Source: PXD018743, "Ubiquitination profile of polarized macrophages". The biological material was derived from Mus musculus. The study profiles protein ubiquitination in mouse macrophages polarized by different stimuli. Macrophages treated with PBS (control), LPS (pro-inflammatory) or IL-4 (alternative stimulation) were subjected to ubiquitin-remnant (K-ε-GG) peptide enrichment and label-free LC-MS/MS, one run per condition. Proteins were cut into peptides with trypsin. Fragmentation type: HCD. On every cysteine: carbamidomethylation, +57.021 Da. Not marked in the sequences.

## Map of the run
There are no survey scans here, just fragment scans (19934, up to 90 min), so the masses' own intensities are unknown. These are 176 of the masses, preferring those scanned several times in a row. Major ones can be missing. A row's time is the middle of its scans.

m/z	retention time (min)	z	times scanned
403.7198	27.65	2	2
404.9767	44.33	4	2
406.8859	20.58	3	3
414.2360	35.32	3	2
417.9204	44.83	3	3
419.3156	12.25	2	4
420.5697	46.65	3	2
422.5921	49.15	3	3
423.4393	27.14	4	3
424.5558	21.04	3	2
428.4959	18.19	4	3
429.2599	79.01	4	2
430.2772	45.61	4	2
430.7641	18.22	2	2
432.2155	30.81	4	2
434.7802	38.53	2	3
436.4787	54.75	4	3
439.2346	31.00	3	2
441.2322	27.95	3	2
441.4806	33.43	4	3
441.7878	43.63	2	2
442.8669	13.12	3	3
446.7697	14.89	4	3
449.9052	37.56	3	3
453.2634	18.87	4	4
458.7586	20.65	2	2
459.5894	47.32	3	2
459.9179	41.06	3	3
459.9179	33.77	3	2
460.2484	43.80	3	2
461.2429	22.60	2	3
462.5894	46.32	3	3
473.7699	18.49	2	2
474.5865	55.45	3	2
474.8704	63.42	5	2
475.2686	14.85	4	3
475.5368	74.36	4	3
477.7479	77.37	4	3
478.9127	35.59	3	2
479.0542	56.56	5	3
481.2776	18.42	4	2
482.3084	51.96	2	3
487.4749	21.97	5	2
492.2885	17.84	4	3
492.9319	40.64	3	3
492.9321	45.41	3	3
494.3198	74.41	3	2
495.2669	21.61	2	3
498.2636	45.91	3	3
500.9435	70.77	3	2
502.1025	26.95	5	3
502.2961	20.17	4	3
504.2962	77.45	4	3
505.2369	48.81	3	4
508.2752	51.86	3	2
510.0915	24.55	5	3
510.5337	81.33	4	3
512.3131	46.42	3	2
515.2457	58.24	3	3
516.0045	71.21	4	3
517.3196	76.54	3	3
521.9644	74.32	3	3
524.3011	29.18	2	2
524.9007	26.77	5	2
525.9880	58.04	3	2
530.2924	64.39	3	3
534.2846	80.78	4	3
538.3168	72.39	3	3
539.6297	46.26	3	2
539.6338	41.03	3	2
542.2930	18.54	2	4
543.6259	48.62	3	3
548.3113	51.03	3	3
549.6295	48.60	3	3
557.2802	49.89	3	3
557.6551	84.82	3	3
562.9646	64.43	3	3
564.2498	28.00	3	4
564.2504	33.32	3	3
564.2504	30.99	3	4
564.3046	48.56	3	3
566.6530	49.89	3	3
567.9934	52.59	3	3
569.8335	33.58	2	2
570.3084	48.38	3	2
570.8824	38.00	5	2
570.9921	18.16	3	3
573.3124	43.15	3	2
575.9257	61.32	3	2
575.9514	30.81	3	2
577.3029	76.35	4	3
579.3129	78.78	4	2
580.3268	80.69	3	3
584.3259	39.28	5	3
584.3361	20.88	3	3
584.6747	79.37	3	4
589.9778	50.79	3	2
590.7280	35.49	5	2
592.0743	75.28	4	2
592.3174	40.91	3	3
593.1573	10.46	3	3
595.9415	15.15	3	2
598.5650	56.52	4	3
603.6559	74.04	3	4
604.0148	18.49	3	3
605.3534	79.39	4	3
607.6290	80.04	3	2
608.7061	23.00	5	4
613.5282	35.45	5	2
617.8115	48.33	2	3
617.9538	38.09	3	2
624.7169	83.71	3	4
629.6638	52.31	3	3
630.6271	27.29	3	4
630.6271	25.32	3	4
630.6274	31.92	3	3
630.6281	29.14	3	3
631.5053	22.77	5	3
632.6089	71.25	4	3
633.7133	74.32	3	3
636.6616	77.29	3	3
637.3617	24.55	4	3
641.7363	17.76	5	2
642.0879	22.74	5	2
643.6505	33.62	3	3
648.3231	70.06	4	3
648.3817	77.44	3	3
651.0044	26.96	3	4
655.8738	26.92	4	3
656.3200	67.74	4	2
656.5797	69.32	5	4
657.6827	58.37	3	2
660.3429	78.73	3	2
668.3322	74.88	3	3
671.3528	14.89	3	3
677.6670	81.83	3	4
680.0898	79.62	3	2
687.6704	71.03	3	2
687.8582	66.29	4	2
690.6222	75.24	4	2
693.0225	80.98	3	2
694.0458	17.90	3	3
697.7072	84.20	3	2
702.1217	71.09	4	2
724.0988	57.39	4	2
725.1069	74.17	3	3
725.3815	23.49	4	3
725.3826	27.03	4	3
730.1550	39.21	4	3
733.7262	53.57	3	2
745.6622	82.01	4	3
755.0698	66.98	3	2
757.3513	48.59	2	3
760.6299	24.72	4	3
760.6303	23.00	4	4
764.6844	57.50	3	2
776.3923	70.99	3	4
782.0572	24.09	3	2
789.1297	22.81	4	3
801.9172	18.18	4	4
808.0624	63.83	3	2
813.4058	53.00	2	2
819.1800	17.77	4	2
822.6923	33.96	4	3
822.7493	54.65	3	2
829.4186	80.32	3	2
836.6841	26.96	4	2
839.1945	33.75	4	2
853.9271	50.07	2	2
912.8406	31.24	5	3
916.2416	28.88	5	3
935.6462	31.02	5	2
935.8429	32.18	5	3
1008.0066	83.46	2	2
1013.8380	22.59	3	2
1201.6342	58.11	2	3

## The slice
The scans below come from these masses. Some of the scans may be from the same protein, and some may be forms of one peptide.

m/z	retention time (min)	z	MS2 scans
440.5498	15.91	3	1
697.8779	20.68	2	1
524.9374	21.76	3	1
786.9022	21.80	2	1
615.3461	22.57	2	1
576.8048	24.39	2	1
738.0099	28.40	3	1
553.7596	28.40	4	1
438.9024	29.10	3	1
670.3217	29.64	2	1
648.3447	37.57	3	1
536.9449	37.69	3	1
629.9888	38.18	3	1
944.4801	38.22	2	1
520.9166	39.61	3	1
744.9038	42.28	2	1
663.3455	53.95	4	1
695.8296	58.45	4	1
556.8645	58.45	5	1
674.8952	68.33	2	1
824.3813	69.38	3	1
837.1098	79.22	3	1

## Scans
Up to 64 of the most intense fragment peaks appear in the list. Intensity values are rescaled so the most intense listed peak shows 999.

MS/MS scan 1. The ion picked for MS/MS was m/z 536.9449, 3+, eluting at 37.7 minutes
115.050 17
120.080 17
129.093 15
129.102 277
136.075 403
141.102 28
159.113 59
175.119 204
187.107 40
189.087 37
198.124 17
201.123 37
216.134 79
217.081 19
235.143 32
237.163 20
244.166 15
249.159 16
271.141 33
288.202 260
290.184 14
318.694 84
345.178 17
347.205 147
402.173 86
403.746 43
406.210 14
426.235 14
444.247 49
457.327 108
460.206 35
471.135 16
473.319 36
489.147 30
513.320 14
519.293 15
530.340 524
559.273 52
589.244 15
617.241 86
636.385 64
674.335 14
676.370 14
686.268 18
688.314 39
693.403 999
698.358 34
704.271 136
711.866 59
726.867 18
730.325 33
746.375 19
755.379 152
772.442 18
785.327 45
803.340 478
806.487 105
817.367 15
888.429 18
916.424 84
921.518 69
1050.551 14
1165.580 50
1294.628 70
Peptide: VSKEDEDIYK(+114.04)LR
Probability correct: 99%
Alternative assignments: none close
Protein: Serine/threonine-protein kinase PLK2 (Plk2, P53351)
Annotated peaks: 175.12 y1, 288.20 y2, 530.34 y3, 693.40 y4, 347.21 y4²⁺, 806.49 y5, 403.75 y5²⁺, 921.52 y6, 1050.55 y7, 1165.58 y8, 1294.63 y9, 711.87 y10²⁺, 755.38 y11²⁺, 187.11 b2, 444.25 b4, 559.27 b5, 688.31 b6, 803.34 b7, 402.17 b7²⁺, 916.42 b8, 676.37 y4-NH3, 746.38 y11-H2O²⁺, 426.24 b4-H2O, 785.33 b7-H2O, 159.11 a2, 888.43 a8, 198.12 SK-H2O internal, 216.13 SK internal, 345.18 SKE internal, 406.21 YK(+114.04) internal, 460.21 SKED internal, 489.15 EDED internal, 519.29 IYK(+114.04) internal, 136.08 Imm-Y

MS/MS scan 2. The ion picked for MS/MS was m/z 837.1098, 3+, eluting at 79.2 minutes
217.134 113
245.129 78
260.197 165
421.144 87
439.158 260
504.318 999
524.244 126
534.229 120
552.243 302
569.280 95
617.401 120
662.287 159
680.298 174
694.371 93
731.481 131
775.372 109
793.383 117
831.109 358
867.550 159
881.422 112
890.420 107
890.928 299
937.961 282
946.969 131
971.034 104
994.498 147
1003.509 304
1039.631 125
Peptide: EGDHLQISKEWFTAHIIPFLK
Probability correct: 99%
Alternative assignments: none close
Protein: Palmitoyl-protein thioesterase 1 (Ppt1, O88531)
Annotated peaks: 260.20 y2, 504.32 y4, 617.40 y5, 867.55 y7, 1039.63 y9, 439.16 b4, 552.24 b5, 680.30 b6, 793.38 b7, 569.28 b10²⁺, 890.42 b15²⁺, 946.97 b16²⁺, 1003.51 b17²⁺, 971.03 y16-NH3²⁺, 421.14 b4-H2O, 534.23 b5-H2O, 662.29 b6-H2O, 775.37 b7-H2O, 881.42 b15-H2O²⁺, 937.96 b16-H2O²⁺, 994.50 b17-H2O²⁺, 524.24 a5, 831.11 parent-H2O³⁺, 217.13 PF-CO internal, 245.13 PF internal

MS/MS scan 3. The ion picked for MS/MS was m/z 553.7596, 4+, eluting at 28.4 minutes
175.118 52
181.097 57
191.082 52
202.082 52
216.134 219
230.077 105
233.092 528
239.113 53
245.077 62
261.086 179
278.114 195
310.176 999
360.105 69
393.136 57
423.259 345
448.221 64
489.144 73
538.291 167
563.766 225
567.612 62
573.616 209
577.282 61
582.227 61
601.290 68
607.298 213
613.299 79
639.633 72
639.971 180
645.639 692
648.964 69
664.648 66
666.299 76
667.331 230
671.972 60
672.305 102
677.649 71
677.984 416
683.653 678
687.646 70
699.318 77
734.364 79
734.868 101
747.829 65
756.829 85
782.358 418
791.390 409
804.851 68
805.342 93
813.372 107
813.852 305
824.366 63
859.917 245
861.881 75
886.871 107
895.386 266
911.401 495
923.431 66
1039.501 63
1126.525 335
Peptide: YNDTHNK(+114.04)VSKEDEDIYK
Probability correct: 99%
Alternative assignments: none close
Protein: Serine/threonine-protein kinase PLK2 (Plk2, P53351)
Annotated peaks: 310.18 y2, 423.26 y3, 538.29 y4, 667.33 y5, 782.36 y6, 911.40 y7, 1039.50 y8, 1126.53 y9, 563.77 y9²⁺, 613.30 y10²⁺, 734.36 y11²⁺, 791.39 y12²⁺, 859.92 y13²⁺, 573.62 y13³⁺, 607.30 y14³⁺, 645.64 y15³⁺, 683.65 y16³⁺, 278.11 b2, 393.14 b3, 895.39 b14²⁺, 261.09 b2-NH3, 886.87 b14-NH3²⁺, 202.08 ND-CO internal, 216.13 SK internal, 230.08 ND internal, 239.11 TH internal, 245.08 ED internal, 360.11 DED internal, 489.14 EDED internal, 734.87 y11²⁺ 13C

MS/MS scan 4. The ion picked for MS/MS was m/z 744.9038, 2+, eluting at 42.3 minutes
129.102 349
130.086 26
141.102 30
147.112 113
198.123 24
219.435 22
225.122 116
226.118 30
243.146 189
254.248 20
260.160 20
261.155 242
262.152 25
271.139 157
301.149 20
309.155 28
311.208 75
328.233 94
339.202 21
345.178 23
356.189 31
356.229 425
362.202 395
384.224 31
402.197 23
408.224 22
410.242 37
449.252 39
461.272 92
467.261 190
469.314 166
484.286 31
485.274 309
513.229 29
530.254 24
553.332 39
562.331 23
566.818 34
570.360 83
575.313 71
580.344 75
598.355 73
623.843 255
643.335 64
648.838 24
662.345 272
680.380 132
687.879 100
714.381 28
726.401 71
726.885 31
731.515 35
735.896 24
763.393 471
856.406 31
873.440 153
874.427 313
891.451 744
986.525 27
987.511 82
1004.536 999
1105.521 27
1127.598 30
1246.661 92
Peptide: (+42.01)-SLK(+114.04)IQTSNVTNK
Probability correct: 99%
Alternative assignments: none close
Protein: RNA-binding protein Raly (Raly, Q64012)
Annotated peaks: 147.11 y1, 261.16 y2, 362.20 y3, 461.27 y4, 575.31 y5, 662.35 y6, 763.39 y7, 891.45 y8, 1004.54 y9, 1246.66 y10, 623.84 y10²⁺, 680.38 y11²⁺, 485.27 b3, 598.36 b4, 1127.60 b9, 129.10 y1-H2O, 130.09 y1-NH3, 243.15 y2-H2O, 345.18 y3-NH3, 873.44 y8-H2O, 874.43 y8-NH3, 986.53 y9-H2O, 987.51 y9-NH3, 225.12 b2-H2O, 467.26 b3-H2O, 580.34 b4-H2O, 570.36 a4, 735.90 parent-H2O²⁺, 301.15 SNV internal, 328.23 LK(+114.04)-CO internal, 356.23 LK(+114.04) internal, 402.20 TSNV internal, 469.31 LK(+114.04)I internal, 484.29 K(+114.04)IQ internal

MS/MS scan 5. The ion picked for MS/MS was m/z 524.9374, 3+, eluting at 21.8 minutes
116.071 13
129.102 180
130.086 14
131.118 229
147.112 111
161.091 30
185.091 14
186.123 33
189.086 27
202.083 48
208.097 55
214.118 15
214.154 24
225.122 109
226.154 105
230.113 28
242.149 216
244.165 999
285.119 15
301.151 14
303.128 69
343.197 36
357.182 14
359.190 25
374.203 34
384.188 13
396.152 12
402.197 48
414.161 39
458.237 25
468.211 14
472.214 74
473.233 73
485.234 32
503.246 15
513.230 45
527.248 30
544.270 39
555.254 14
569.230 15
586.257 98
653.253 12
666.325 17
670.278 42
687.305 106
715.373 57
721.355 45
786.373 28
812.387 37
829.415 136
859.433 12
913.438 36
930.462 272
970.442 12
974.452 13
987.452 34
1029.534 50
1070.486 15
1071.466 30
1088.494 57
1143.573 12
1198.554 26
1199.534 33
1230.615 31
Peptide: IQTSNVTNK(+114.04)NDPK
Probability correct: 99%
Alternative assignments: none close
Protein: RNA-binding protein Raly (Raly, Q64012)
Annotated peaks: 147.11 y1, 244.17 y2, 359.19 y3, 473.23 y4, 715.37 y5, 829.42 y6, 930.46 y7, 1029.53 y8, 1143.57 y9, 1230.62 y10, 666.33 y11²⁺, 242.15 b2, 343.20 b3, 544.27 b5, 129.10 y1-H2O, 130.09 y1-NH3, 226.15 y2-H2O, 812.39 y6-NH3, 913.44 y7-NH3, 721.36 y12-H2O²⁺, 225.12 b2-NH3, 527.25 b5-NH3, 214.15 a2, 161.09 TS-CO internal, 186.12 NV-CO internal, 189.09 TS internal, 202.08 SN internal, 214.12 NV internal, 230.11 QT internal, 285.12 TSN-H2O internal, 301.15 SNV internal, 303.13 TSN internal, 402.20 TSNV internal, 458.24 TNK(+114.04) internal, 472.21 K(+114.04)ND internal, 586.26 NK(+114.04)ND internal

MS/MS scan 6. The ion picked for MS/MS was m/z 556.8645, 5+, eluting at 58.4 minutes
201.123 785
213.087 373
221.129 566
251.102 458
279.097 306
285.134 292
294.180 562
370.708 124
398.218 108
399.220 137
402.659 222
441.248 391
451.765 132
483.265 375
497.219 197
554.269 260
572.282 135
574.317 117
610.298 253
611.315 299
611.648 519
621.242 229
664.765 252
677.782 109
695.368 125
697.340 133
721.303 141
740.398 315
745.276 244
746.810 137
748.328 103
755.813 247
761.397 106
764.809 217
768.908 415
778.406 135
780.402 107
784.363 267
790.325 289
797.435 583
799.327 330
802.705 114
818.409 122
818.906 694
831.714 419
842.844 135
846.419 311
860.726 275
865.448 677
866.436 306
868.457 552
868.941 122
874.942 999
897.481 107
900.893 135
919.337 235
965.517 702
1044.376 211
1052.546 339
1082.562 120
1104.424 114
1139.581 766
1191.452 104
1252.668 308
Peptide: LSSSCCHTVPDFHLSSPAK(+114.04)NFFK
Probability correct: 99%
Alternative assignments: none close
Protein: Serine/threonine-protein kinase PLK2 (Plk2, P53351)
Annotated peaks: 294.18 y2, 441.25 y3, 221.13 y3²⁺, 797.44 y5, 399.22 y5²⁺, 868.46 y6, 965.52 y7, 483.27 y7²⁺, 1052.55 y8, 1139.58 y9, 1252.67 y10, 695.37 y11²⁺, 768.91 y12²⁺, 874.94 y14²⁺, 802.71 y19³⁺, 831.71 y20³⁺, 860.73 y21³⁺, 201.12 b2, 764.81 b13²⁺, 780.40 y5-NH3, 866.44 y14-NH3²⁺, 755.81 b13-H2O²⁺, 213.09 PD internal, 285.13 FH internal, 398.22 FHL internal, 610.30 PDFHL internal

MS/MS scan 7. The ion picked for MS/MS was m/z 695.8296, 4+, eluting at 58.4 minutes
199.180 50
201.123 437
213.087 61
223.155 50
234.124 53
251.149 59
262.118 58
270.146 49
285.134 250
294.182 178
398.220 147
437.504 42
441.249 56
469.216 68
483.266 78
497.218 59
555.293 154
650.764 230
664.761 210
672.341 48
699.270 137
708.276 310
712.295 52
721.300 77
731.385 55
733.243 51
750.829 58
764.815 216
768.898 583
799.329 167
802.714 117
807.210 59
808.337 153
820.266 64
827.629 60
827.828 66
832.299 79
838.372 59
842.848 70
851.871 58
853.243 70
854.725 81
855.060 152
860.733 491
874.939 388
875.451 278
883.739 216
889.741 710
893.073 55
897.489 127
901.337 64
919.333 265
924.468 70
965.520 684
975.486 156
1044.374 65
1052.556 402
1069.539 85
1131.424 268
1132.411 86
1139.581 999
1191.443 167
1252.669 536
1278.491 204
Same neutral mass as scan 6, at another charge and at about the same time. Recurring here: that scan's y7²⁺, y8, y9, y10, y12²⁺, y14²⁺, y19³⁺ and y21³⁺.
Peptide: LSSSCCHTVPDFHLSSPAK(+114.04)NFFK
Probability correct: 99%
Alternative assignments: none close
Protein: Serine/threonine-protein kinase PLK2 (Plk2, P53351)
Annotated peaks: 294.18 y2, 441.25 y3, 555.29 y4, 965.52 y7, 483.27 y7²⁺, 1052.56 y8, 1139.58 y9, 1252.67 y10, 768.90 y12²⁺, 874.94 y14²⁺, 924.47 y15²⁺, 802.71 y19³⁺, 860.73 y21³⁺, 889.74 y22³⁺, 201.12 b2, 832.30 b7, 764.82 b13²⁺, 270.15 b3-H2O, 213.09 PD internal, 223.16 HL-CO internal, 234.12 NF-CO internal, 251.15 HL internal, 262.12 NF internal, 285.13 FH internal, 398.22 FHL internal, 497.22 PDFH internal

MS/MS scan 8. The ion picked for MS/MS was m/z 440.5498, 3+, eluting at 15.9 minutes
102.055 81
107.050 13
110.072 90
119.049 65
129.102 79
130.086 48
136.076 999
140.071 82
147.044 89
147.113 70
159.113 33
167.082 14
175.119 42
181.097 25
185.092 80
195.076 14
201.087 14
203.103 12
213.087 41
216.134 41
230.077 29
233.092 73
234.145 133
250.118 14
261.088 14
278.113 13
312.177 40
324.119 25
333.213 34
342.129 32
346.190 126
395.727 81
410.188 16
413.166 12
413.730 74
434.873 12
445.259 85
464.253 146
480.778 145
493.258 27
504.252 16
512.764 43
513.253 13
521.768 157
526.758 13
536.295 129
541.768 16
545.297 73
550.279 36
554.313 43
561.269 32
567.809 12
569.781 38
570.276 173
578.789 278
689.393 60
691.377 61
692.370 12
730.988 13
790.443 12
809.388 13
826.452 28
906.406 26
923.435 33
Compared with scan 3, the neutral mass is about 892.38 Da lighter. The peaks in common include scan 3's b2. Moved by the same mass, divided by the ion's charge: scan 3's y9 to 234.15 (y2 here), y13²⁺ to 413.73 (y6²⁺ here).
Peptide: YNDTHNK(+114.04)VSK
Probability correct: 99%
Alternative assignments: none close
Protein: Serine/threonine-protein kinase PLK2 (Plk2, P53351)
Annotated peaks: 147.11 y1, 234.15 y2, 333.21 y3, 689.39 y5, 826.45 y6, 413.73 y6²⁺, 464.25 y7²⁺, 521.77 y8²⁺, 578.79 y9²⁺, 278.11 b2, 129.10 y1-H2O, 130.09 y1-NH3, 216.13 y2-H2O, 512.76 y8-H2O²⁺, 513.25 y8-NH3²⁺, 569.78 y9-H2O²⁺, 570.28 y9-NH3²⁺, 261.09 b2-NH3, 250.12 a2, 434.87 parent-NH3³⁺, 230.08 ND internal, 110.07 Imm-H, 136.08 Imm-Y

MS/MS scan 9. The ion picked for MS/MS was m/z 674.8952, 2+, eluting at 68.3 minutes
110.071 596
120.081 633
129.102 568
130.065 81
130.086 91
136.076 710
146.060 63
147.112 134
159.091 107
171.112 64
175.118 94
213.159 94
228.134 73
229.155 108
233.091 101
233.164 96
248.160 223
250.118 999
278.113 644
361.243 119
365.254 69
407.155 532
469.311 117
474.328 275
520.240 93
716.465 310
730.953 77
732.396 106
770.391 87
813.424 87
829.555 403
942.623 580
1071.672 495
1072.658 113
Peptide: NYELLK(+114.04)ILTK
Probability correct: 99%
Alternative assignments: none close
Protein: V-type proton ATPase subunit H (Atp6v1h, Q8BVE3)
Annotated peaks: 147.11 y1, 248.16 y2, 361.24 y3, 474.33 y4, 716.47 y5, 829.56 y6, 942.62 y7, 1071.67 y8, 278.11 b2, 407.16 b3, 520.24 b4, 129.10 y1-H2O, 130.09 y1-NH3, 250.12 a2, 469.31 LLK(+114.04) internal, 136.08 Imm-Y

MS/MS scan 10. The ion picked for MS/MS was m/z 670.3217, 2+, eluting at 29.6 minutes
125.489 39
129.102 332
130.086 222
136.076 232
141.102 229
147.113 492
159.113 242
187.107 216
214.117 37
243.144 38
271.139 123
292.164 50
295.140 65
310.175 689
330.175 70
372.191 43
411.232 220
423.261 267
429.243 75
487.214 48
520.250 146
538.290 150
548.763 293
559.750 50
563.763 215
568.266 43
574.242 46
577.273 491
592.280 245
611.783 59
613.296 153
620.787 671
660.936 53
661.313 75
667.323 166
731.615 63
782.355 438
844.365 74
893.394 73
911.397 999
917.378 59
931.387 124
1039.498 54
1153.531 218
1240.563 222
Relative to scan 1, this peptide measures about 269.18 Da lighter. Recurring here: scan 1's b2. Shifted by that mass, divided by the ion's charge: that scan's y10²⁺ to 577.27 (y8²⁺ here), y11²⁺ to 620.79 (y9²⁺ here).
Peptide: VSK(+114.04)EDEDIYK
Probability correct: 99%
Alternative assignments: none close
Protein: Serine/threonine-protein kinase PLK2 (Plk2, P53351)
Annotated peaks: 147.11 y1, 310.18 y2, 423.26 y3, 538.29 y4, 667.32 y5, 782.36 y6, 911.40 y7, 1153.53 y8, 577.27 y8²⁺, 1240.56 y9, 620.79 y9²⁺, 187.11 b2, 429.24 b3, 917.38 b7, 129.10 y1-H2O, 130.09 y1-NH3, 292.16 y2-H2O, 893.39 y7-H2O, 568.27 y8-H2O²⁺, 611.78 y9-H2O²⁺, 411.23 b3-H2O, 159.11 a2, 661.31 parent-H2O²⁺, 330.18 SK(+114.04) internal, 487.21 K(+114.04)ED internal, 574.24 SK(+114.04)ED internal, 136.08 Imm-Y

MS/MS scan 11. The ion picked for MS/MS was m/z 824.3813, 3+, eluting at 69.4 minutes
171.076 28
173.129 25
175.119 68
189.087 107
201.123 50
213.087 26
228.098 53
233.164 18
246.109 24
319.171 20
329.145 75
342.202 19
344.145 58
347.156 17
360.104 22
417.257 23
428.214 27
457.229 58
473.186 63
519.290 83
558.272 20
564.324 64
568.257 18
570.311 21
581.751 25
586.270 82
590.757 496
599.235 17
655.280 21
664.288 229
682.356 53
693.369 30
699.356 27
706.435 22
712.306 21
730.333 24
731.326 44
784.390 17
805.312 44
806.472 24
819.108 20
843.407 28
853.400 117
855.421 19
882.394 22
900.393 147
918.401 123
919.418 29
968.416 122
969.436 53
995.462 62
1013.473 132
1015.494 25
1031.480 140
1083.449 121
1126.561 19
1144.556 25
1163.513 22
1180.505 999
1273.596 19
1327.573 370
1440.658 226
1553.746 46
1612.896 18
Peptide: TSGTVEDDLIIFPDDCEFK(+114.04)R
Probability correct: 99%
Alternative assignments: none close
Protein: Proteasomal ubiquitin receptor ADRM1 (Adrm1, Q9JKV1)
Annotated peaks: 175.12 y1, 417.26 y2, 564.32 y3, 693.37 y4, 853.40 y5, 968.42 y6, 1083.45 y7, 1180.51 y8, 590.76 y8²⁺, 1327.57 y9, 664.29 y9²⁺, 1440.66 y10, 1553.75 y11, 1013.47 y15²⁺, 189.09 b2, 246.11 b3, 347.16 b4, 805.31 b8, 918.40 b9, 1031.48 b10, 1144.56 b11, 581.75 y8-H2O²⁺, 655.28 y9-H2O²⁺, 171.08 b2-H2O, 228.10 b3-H2O, 329.15 b4-H2O, 428.21 b5-H2O, 900.39 b9-H2O, 1126.56 b11-H2O, 173.13 TV-CO internal, 201.12 TV internal, 213.09 PD internal, 342.20 DLI internal, 344.15 VED internal, 360.10 EDD internal, 457.23 DDLI internal, 473.19 EDDL internal

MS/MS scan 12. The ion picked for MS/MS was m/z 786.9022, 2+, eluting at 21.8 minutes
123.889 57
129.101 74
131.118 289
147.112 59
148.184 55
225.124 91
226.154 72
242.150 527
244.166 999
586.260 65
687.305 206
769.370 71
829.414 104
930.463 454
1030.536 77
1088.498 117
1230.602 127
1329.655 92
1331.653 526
The same neutral mass as scan 5, at another charge and at about the same time. Recurring here: scan 5's b2, y1, y2, y6, y7 and y10.
Peptide: IQTSNVTNK(+114.04)NDPK
Probability correct: 99%
Alternative assignments: none close
Protein: RNA-binding protein Raly (Raly, Q64012)
Annotated peaks: 147.11 y1, 244.17 y2, 829.41 y6, 930.46 y7, 1230.60 y10, 1331.65 y11, 242.15 b2, 129.10 y1-H2O, 226.15 y2-H2O, 225.12 b2-NH3, 586.26 NK(+114.04)ND internal

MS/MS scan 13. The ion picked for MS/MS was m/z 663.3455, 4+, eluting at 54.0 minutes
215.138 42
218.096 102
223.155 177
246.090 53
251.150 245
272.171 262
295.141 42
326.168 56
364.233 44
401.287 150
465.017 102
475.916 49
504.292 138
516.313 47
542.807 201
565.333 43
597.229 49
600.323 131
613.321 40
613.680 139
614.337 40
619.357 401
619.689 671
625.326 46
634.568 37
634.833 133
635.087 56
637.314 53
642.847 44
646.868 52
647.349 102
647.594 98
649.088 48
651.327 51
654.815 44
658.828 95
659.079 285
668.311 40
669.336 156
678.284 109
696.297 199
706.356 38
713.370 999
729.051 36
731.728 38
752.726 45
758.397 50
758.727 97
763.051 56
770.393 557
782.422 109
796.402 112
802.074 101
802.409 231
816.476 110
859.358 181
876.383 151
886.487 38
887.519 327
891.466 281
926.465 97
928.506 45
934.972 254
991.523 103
Peptide: HLIASM(+15.99)LSK(+114.04)NPEDRPSLDDIIR
Probability correct: 99%
Alternative assignments: none close
Protein: Serine/threonine-protein kinase PLK2 (Plk2, P53351)
Annotated peaks: 401.29 y3, 516.31 y4, 928.51 y8, 542.81 y9²⁺, 600.32 y10²⁺, 713.37 y12²⁺, 475.92 y12³⁺, 770.39 y13²⁺, 891.47 y14²⁺, 934.97 y15²⁺, 991.52 y16²⁺, 763.05 y19³⁺, 251.15 b2, 364.23 b3, 669.34 b6, 782.42 b7, 613.32 b10²⁺, 926.47 y15-NH3²⁺, 504.29 b5-H2O, 651.33 b6-H2O, 326.17 b6-H2O²⁺, 223.16 a2, 647.35 parent-CH4SO⁴⁺, 647.59 parent-CH4SO⁴⁺ 13C

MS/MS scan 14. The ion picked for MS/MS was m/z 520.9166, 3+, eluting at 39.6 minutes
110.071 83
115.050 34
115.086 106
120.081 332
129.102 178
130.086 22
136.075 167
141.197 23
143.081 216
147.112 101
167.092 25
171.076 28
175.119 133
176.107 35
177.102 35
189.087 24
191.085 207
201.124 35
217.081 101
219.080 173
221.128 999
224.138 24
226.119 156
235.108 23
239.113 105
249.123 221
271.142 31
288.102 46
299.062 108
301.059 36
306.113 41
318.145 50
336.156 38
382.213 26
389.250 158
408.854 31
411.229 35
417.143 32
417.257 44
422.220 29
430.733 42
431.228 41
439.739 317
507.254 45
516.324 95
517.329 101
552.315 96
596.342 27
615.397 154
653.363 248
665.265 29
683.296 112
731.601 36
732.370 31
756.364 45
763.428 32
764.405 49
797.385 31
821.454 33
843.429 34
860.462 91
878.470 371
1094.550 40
Peptide: no reliable match

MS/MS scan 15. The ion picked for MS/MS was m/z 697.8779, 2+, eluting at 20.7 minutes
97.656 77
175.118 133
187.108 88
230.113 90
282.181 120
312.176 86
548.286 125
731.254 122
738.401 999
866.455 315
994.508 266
Peptide: VSITQQPSK(+114.04)HR
Probability correct: 99%
Alternative assignments: none close
Protein: Serine/threonine-protein kinase PLK2 (Plk2, P53351)
Annotated peaks: 175.12 y1, 312.18 y2, 738.40 y5, 866.46 y6, 994.51 y7, 548.29 y8²⁺, 187.11 b2, 282.18 b3-H2O, 230.11 TQ internal

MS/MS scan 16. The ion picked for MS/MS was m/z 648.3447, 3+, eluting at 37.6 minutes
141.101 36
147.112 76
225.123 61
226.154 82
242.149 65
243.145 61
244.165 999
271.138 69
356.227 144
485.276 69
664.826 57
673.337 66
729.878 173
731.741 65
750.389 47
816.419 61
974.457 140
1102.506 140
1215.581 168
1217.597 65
Relative to scan 4, the neutral mass is about 454.22 Da heavier. Shared peaks include scan 4's y1. Shifted by that mass: scan 4's y3 to 816.42 (y7 here), y7 to 1217.60 (y11 here).
Peptide: (+42.01)-SLK(+114.04)IQTSNVTNKNDPK
Probability correct: 90%
Alternative assignments: none close
Protein: RNA-binding protein Raly (Raly, Q64012)
Annotated peaks: 147.11 y1, 244.17 y2, 816.42 y7, 1217.60 y11, 673.34 y12²⁺, 729.88 y13²⁺, 226.15 y2-H2O, 664.83 y12-NH3²⁺, 225.12 b2-H2O, 242.15 IQ internal, 243.15 NK internal, 356.23 LK(+114.04) internal

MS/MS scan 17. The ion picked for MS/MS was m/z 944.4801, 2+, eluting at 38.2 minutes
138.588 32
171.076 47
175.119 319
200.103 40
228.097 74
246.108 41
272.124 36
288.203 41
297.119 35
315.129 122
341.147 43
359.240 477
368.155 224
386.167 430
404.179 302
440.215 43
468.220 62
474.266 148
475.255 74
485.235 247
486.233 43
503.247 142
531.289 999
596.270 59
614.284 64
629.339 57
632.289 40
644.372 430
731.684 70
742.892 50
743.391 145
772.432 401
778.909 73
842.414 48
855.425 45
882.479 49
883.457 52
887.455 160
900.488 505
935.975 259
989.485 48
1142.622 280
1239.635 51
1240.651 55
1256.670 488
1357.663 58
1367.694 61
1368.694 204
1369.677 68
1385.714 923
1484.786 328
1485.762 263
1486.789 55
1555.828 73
Peptide: SGTSAVENK(+114.04)QQIGDAIR
Probability correct: 99%
Alternative assignments: none close
Protein: Serine/threonine-protein kinase PLK2 (Plk2, P53351)
Annotated peaks: 175.12 y1, 288.20 y2, 359.24 y3, 474.27 y4, 531.29 y5, 644.37 y6, 772.43 y7, 900.49 y8, 1142.62 y9, 1256.67 y10, 1385.71 y11, 1484.79 y12, 742.89 y12²⁺, 1555.83 y13, 246.11 b3, 404.18 b5, 503.25 b6, 632.29 b7, 1357.66 b12, 882.48 y8-H2O, 883.46 y8-NH3, 1239.64 y10-NH3, 1367.69 y11-H2O, 1368.69 y11-NH3, 228.10 b3-H2O, 315.13 b4-H2O, 386.17 b5-H2O, 485.24 b6-H2O, 614.28 b7-H2O, 935.98 parent-NH3²⁺, 468.22 ENK(+114.04)-H2O internal, 486.23 ENK(+114.04) internal

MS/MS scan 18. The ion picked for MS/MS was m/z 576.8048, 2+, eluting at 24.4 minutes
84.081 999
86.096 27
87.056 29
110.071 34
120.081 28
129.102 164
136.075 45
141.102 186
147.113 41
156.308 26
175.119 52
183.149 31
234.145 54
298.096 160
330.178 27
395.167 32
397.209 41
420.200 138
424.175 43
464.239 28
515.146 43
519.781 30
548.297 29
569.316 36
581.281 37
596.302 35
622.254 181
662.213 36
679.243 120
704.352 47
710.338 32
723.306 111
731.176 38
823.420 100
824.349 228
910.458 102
Peptide: K(+114.04)SLNAGAYSK
Probability correct: 90%
Alternative assignments: none close
Protein: Palmitoyl-protein thioesterase 1 (Ppt1, O88531)
Annotated peaks: 147.11 y1, 234.15 y2, 397.21 y3, 596.30 y6, 710.34 y7, 823.42 y8, 910.46 y9, 330.18 b2, 129.10 y1-H2O, 84.08 Imm-K-NH3, 86.10 Imm-L/I, 87.06 Imm-N, 136.08 Imm-Y

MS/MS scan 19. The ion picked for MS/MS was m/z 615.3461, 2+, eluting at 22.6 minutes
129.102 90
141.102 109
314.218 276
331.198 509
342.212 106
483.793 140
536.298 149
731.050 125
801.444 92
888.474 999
Peptide: K(+114.04)VSITQQPSK
Probability correct: 90%
Alternative assignments: none close
Protein: Serine/threonine-protein kinase PLK2 (Plk2, P53351)
Annotated peaks: 331.20 y3, 801.44 y7, 888.47 y8, 342.21 b2, 129.10 y1-H2O, 314.22 a2

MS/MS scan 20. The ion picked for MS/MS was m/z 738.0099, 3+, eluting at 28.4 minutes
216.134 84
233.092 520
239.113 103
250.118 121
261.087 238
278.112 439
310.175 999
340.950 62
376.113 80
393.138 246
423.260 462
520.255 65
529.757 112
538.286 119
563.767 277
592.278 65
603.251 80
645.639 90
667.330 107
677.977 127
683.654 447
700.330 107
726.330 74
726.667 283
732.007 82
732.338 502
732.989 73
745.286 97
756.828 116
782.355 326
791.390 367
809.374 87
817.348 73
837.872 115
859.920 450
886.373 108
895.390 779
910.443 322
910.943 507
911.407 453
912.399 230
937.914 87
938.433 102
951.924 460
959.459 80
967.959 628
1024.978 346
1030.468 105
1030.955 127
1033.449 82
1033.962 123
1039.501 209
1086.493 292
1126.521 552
Same neutral mass as scan 3, in a different charge state and at about the same time. The peaks in common include that scan's y7, y8, y9, y9²⁺, y12²⁺, y13²⁺, y15³⁺ and y16³⁺.
Peptide: YNDTHNK(+114.04)VSKEDEDIYK
Probability correct: 99%
Alternative assignments: none close
Protein: Serine/threonine-protein kinase PLK2 (Plk2, P53351)
Annotated peaks: 310.18 y2, 423.26 y3, 538.29 y4, 667.33 y5, 782.36 y6, 911.41 y7, 1039.50 y8, 520.26 y8²⁺, 1126.52 y9, 563.77 y9²⁺, 791.39 y12²⁺, 859.92 y13²⁺, 910.44 y14²⁺, 967.96 y15²⁺, 645.64 y15³⁺, 1024.98 y16²⁺, 683.65 y16³⁺, 278.11 b2, 393.14 b3, 745.29 b6, 1086.49 b8, 837.87 b13²⁺, 895.39 b14²⁺, 951.92 b15²⁺, 1033.45 b16²⁺, 261.09 b2-NH3, 376.11 b3-NH3, 886.37 b14-H2O²⁺, 250.12 a2, 732.01 parent-H2O³⁺, 732.34 parent-NH3³⁺, 216.13 SK internal, 239.11 TH internal, 910.94 y14²⁺ 13C

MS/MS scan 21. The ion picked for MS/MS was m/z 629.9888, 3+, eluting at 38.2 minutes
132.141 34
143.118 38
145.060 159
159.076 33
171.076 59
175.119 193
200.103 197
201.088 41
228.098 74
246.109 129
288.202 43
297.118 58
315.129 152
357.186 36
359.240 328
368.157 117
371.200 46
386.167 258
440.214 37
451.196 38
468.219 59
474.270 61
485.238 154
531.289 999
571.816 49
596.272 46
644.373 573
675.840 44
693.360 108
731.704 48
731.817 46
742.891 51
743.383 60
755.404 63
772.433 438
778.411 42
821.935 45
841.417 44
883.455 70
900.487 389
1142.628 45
The same neutral mass as scan 17, at another charge and at about the same time. The peaks in common include scan 17's y3, y4, y5, y6, y7, y8, y9 and y12²⁺.
Peptide: SGTSAVENK(+114.04)QQIGDAIR
Probability correct: 99%
Alternative assignments: none close
Protein: Serine/threonine-protein kinase PLK2 (Plk2, P53351)
Annotated peaks: 175.12 y1, 288.20 y2, 359.24 y3, 474.27 y4, 531.29 y5, 644.37 y6, 772.43 y7, 900.49 y8, 1142.63 y9, 571.82 y9²⁺, 693.36 y11²⁺, 742.89 y12²⁺, 778.41 y13²⁺, 821.94 y14²⁺, 145.06 b2, 246.11 b3, 755.40 y7-NH3, 883.46 y8-NH3, 228.10 b3-H2O, 315.13 b4-H2O, 386.17 b5-H2O, 485.24 b6-H2O, 159.08 GT internal, 357.19 NK(+114.04) internal

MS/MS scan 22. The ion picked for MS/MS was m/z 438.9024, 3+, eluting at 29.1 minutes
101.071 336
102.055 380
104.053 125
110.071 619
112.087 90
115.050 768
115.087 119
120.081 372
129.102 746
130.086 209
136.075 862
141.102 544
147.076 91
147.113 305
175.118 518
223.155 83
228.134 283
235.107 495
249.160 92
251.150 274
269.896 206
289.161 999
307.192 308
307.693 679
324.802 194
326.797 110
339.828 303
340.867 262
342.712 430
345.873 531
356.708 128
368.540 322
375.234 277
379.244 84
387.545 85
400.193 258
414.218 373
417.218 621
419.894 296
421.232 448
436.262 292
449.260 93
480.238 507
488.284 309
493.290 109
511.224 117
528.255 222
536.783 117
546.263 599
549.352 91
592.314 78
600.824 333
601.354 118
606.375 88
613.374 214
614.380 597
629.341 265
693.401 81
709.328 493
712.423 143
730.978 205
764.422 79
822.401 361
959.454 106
Peptide: K(+114.04)LHLYEQGGR
Probability correct: 99%
Alternative assignments: none close
Protein: Ubinuclein-1 (Ubn1, Q4G0F8)
Annotated peaks: 175.12 y1, 289.16 y3, 417.22 y4, 546.26 y5, 709.33 y6, 822.40 y7, 959.45 y8, 480.24 y8²⁺, 536.78 y9²⁺, 493.29 b3, 606.38 b4, 400.19 y4-NH3, 528.26 y5-H2O, 101.07 Imm-Q, 102.06 Imm-E, 110.07 Imm-H, 112.09 Imm-R-NH3, 136.08 Imm-Y

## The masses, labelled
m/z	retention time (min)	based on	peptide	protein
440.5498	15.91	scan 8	YNDTHNK(+114.04)VSK	Plk2
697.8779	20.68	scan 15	VSITQQPSK(+114.04)HR	Plk2
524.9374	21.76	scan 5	IQTSNVTNK(+114.04)NDPK	Raly
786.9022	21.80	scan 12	IQTSNVTNK(+114.04)NDPK	Raly
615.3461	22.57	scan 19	K(+114.04)VSITQQPSK	Plk2
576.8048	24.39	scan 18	K(+114.04)SLNAGAYSK	Ppt1
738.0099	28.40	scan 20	YNDTHNK(+114.04)VSKEDEDIYK	Plk2
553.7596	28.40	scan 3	YNDTHNK(+114.04)VSKEDEDIYK	Plk2
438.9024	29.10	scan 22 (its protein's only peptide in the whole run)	K(+114.04)LHLYEQGGR	Ubn1 (rests on one peptide)
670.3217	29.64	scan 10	VSK(+114.04)EDEDIYK	Plk2
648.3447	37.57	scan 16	(+42.01)-SLK(+114.04)IQTSNVTNKNDPK	Raly
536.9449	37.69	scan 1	VSKEDEDIYK(+114.04)LR	Plk2
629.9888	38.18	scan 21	SGTSAVENK(+114.04)QQIGDAIR	Plk2
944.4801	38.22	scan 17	SGTSAVENK(+114.04)QQIGDAIR	Plk2
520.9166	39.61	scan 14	no label	-
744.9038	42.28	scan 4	(+42.01)-SLK(+114.04)IQTSNVTNK	Raly
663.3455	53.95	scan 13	HLIASM(+15.99)LSK(+114.04)NPEDRPSLDDIIR	Plk2
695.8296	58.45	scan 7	LSSSCCHTVPDFHLSSPAK(+114.04)NFFK	Plk2
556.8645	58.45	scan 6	LSSSCCHTVPDFHLSSPAK(+114.04)NFFK	Plk2
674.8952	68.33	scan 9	NYELLK(+114.04)ILTK	Atp6v1h
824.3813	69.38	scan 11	TSGTVEDDLIIFPDDCEFK(+114.04)R	Adrm1
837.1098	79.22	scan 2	EGDHLQISKEWFTAHIIPFLK	Ppt1

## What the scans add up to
- Scans 1, 3, 6, 7, 8, 10, 13, 15, 17, 19, 20 and 21: 9 peptides of Serine/threonine-protein kinase PLK2 (Plk2, P53351). These scans cover residues 306-327, 340-362, 378-396, 401-412 and 427-443 of its 682 residues.
- Scans 2 and 18: 2 peptides of Palmitoyl-protein thioesterase 1 (Ppt1, O88531). These scans cover residues 165-174 and 286-306 of its 306 residues.
- Scans 4, 5, 12 and 16: 3 peptides of RNA-binding protein Raly (Raly, Q64012). These scans cover residues 2-17 of its 312 residues.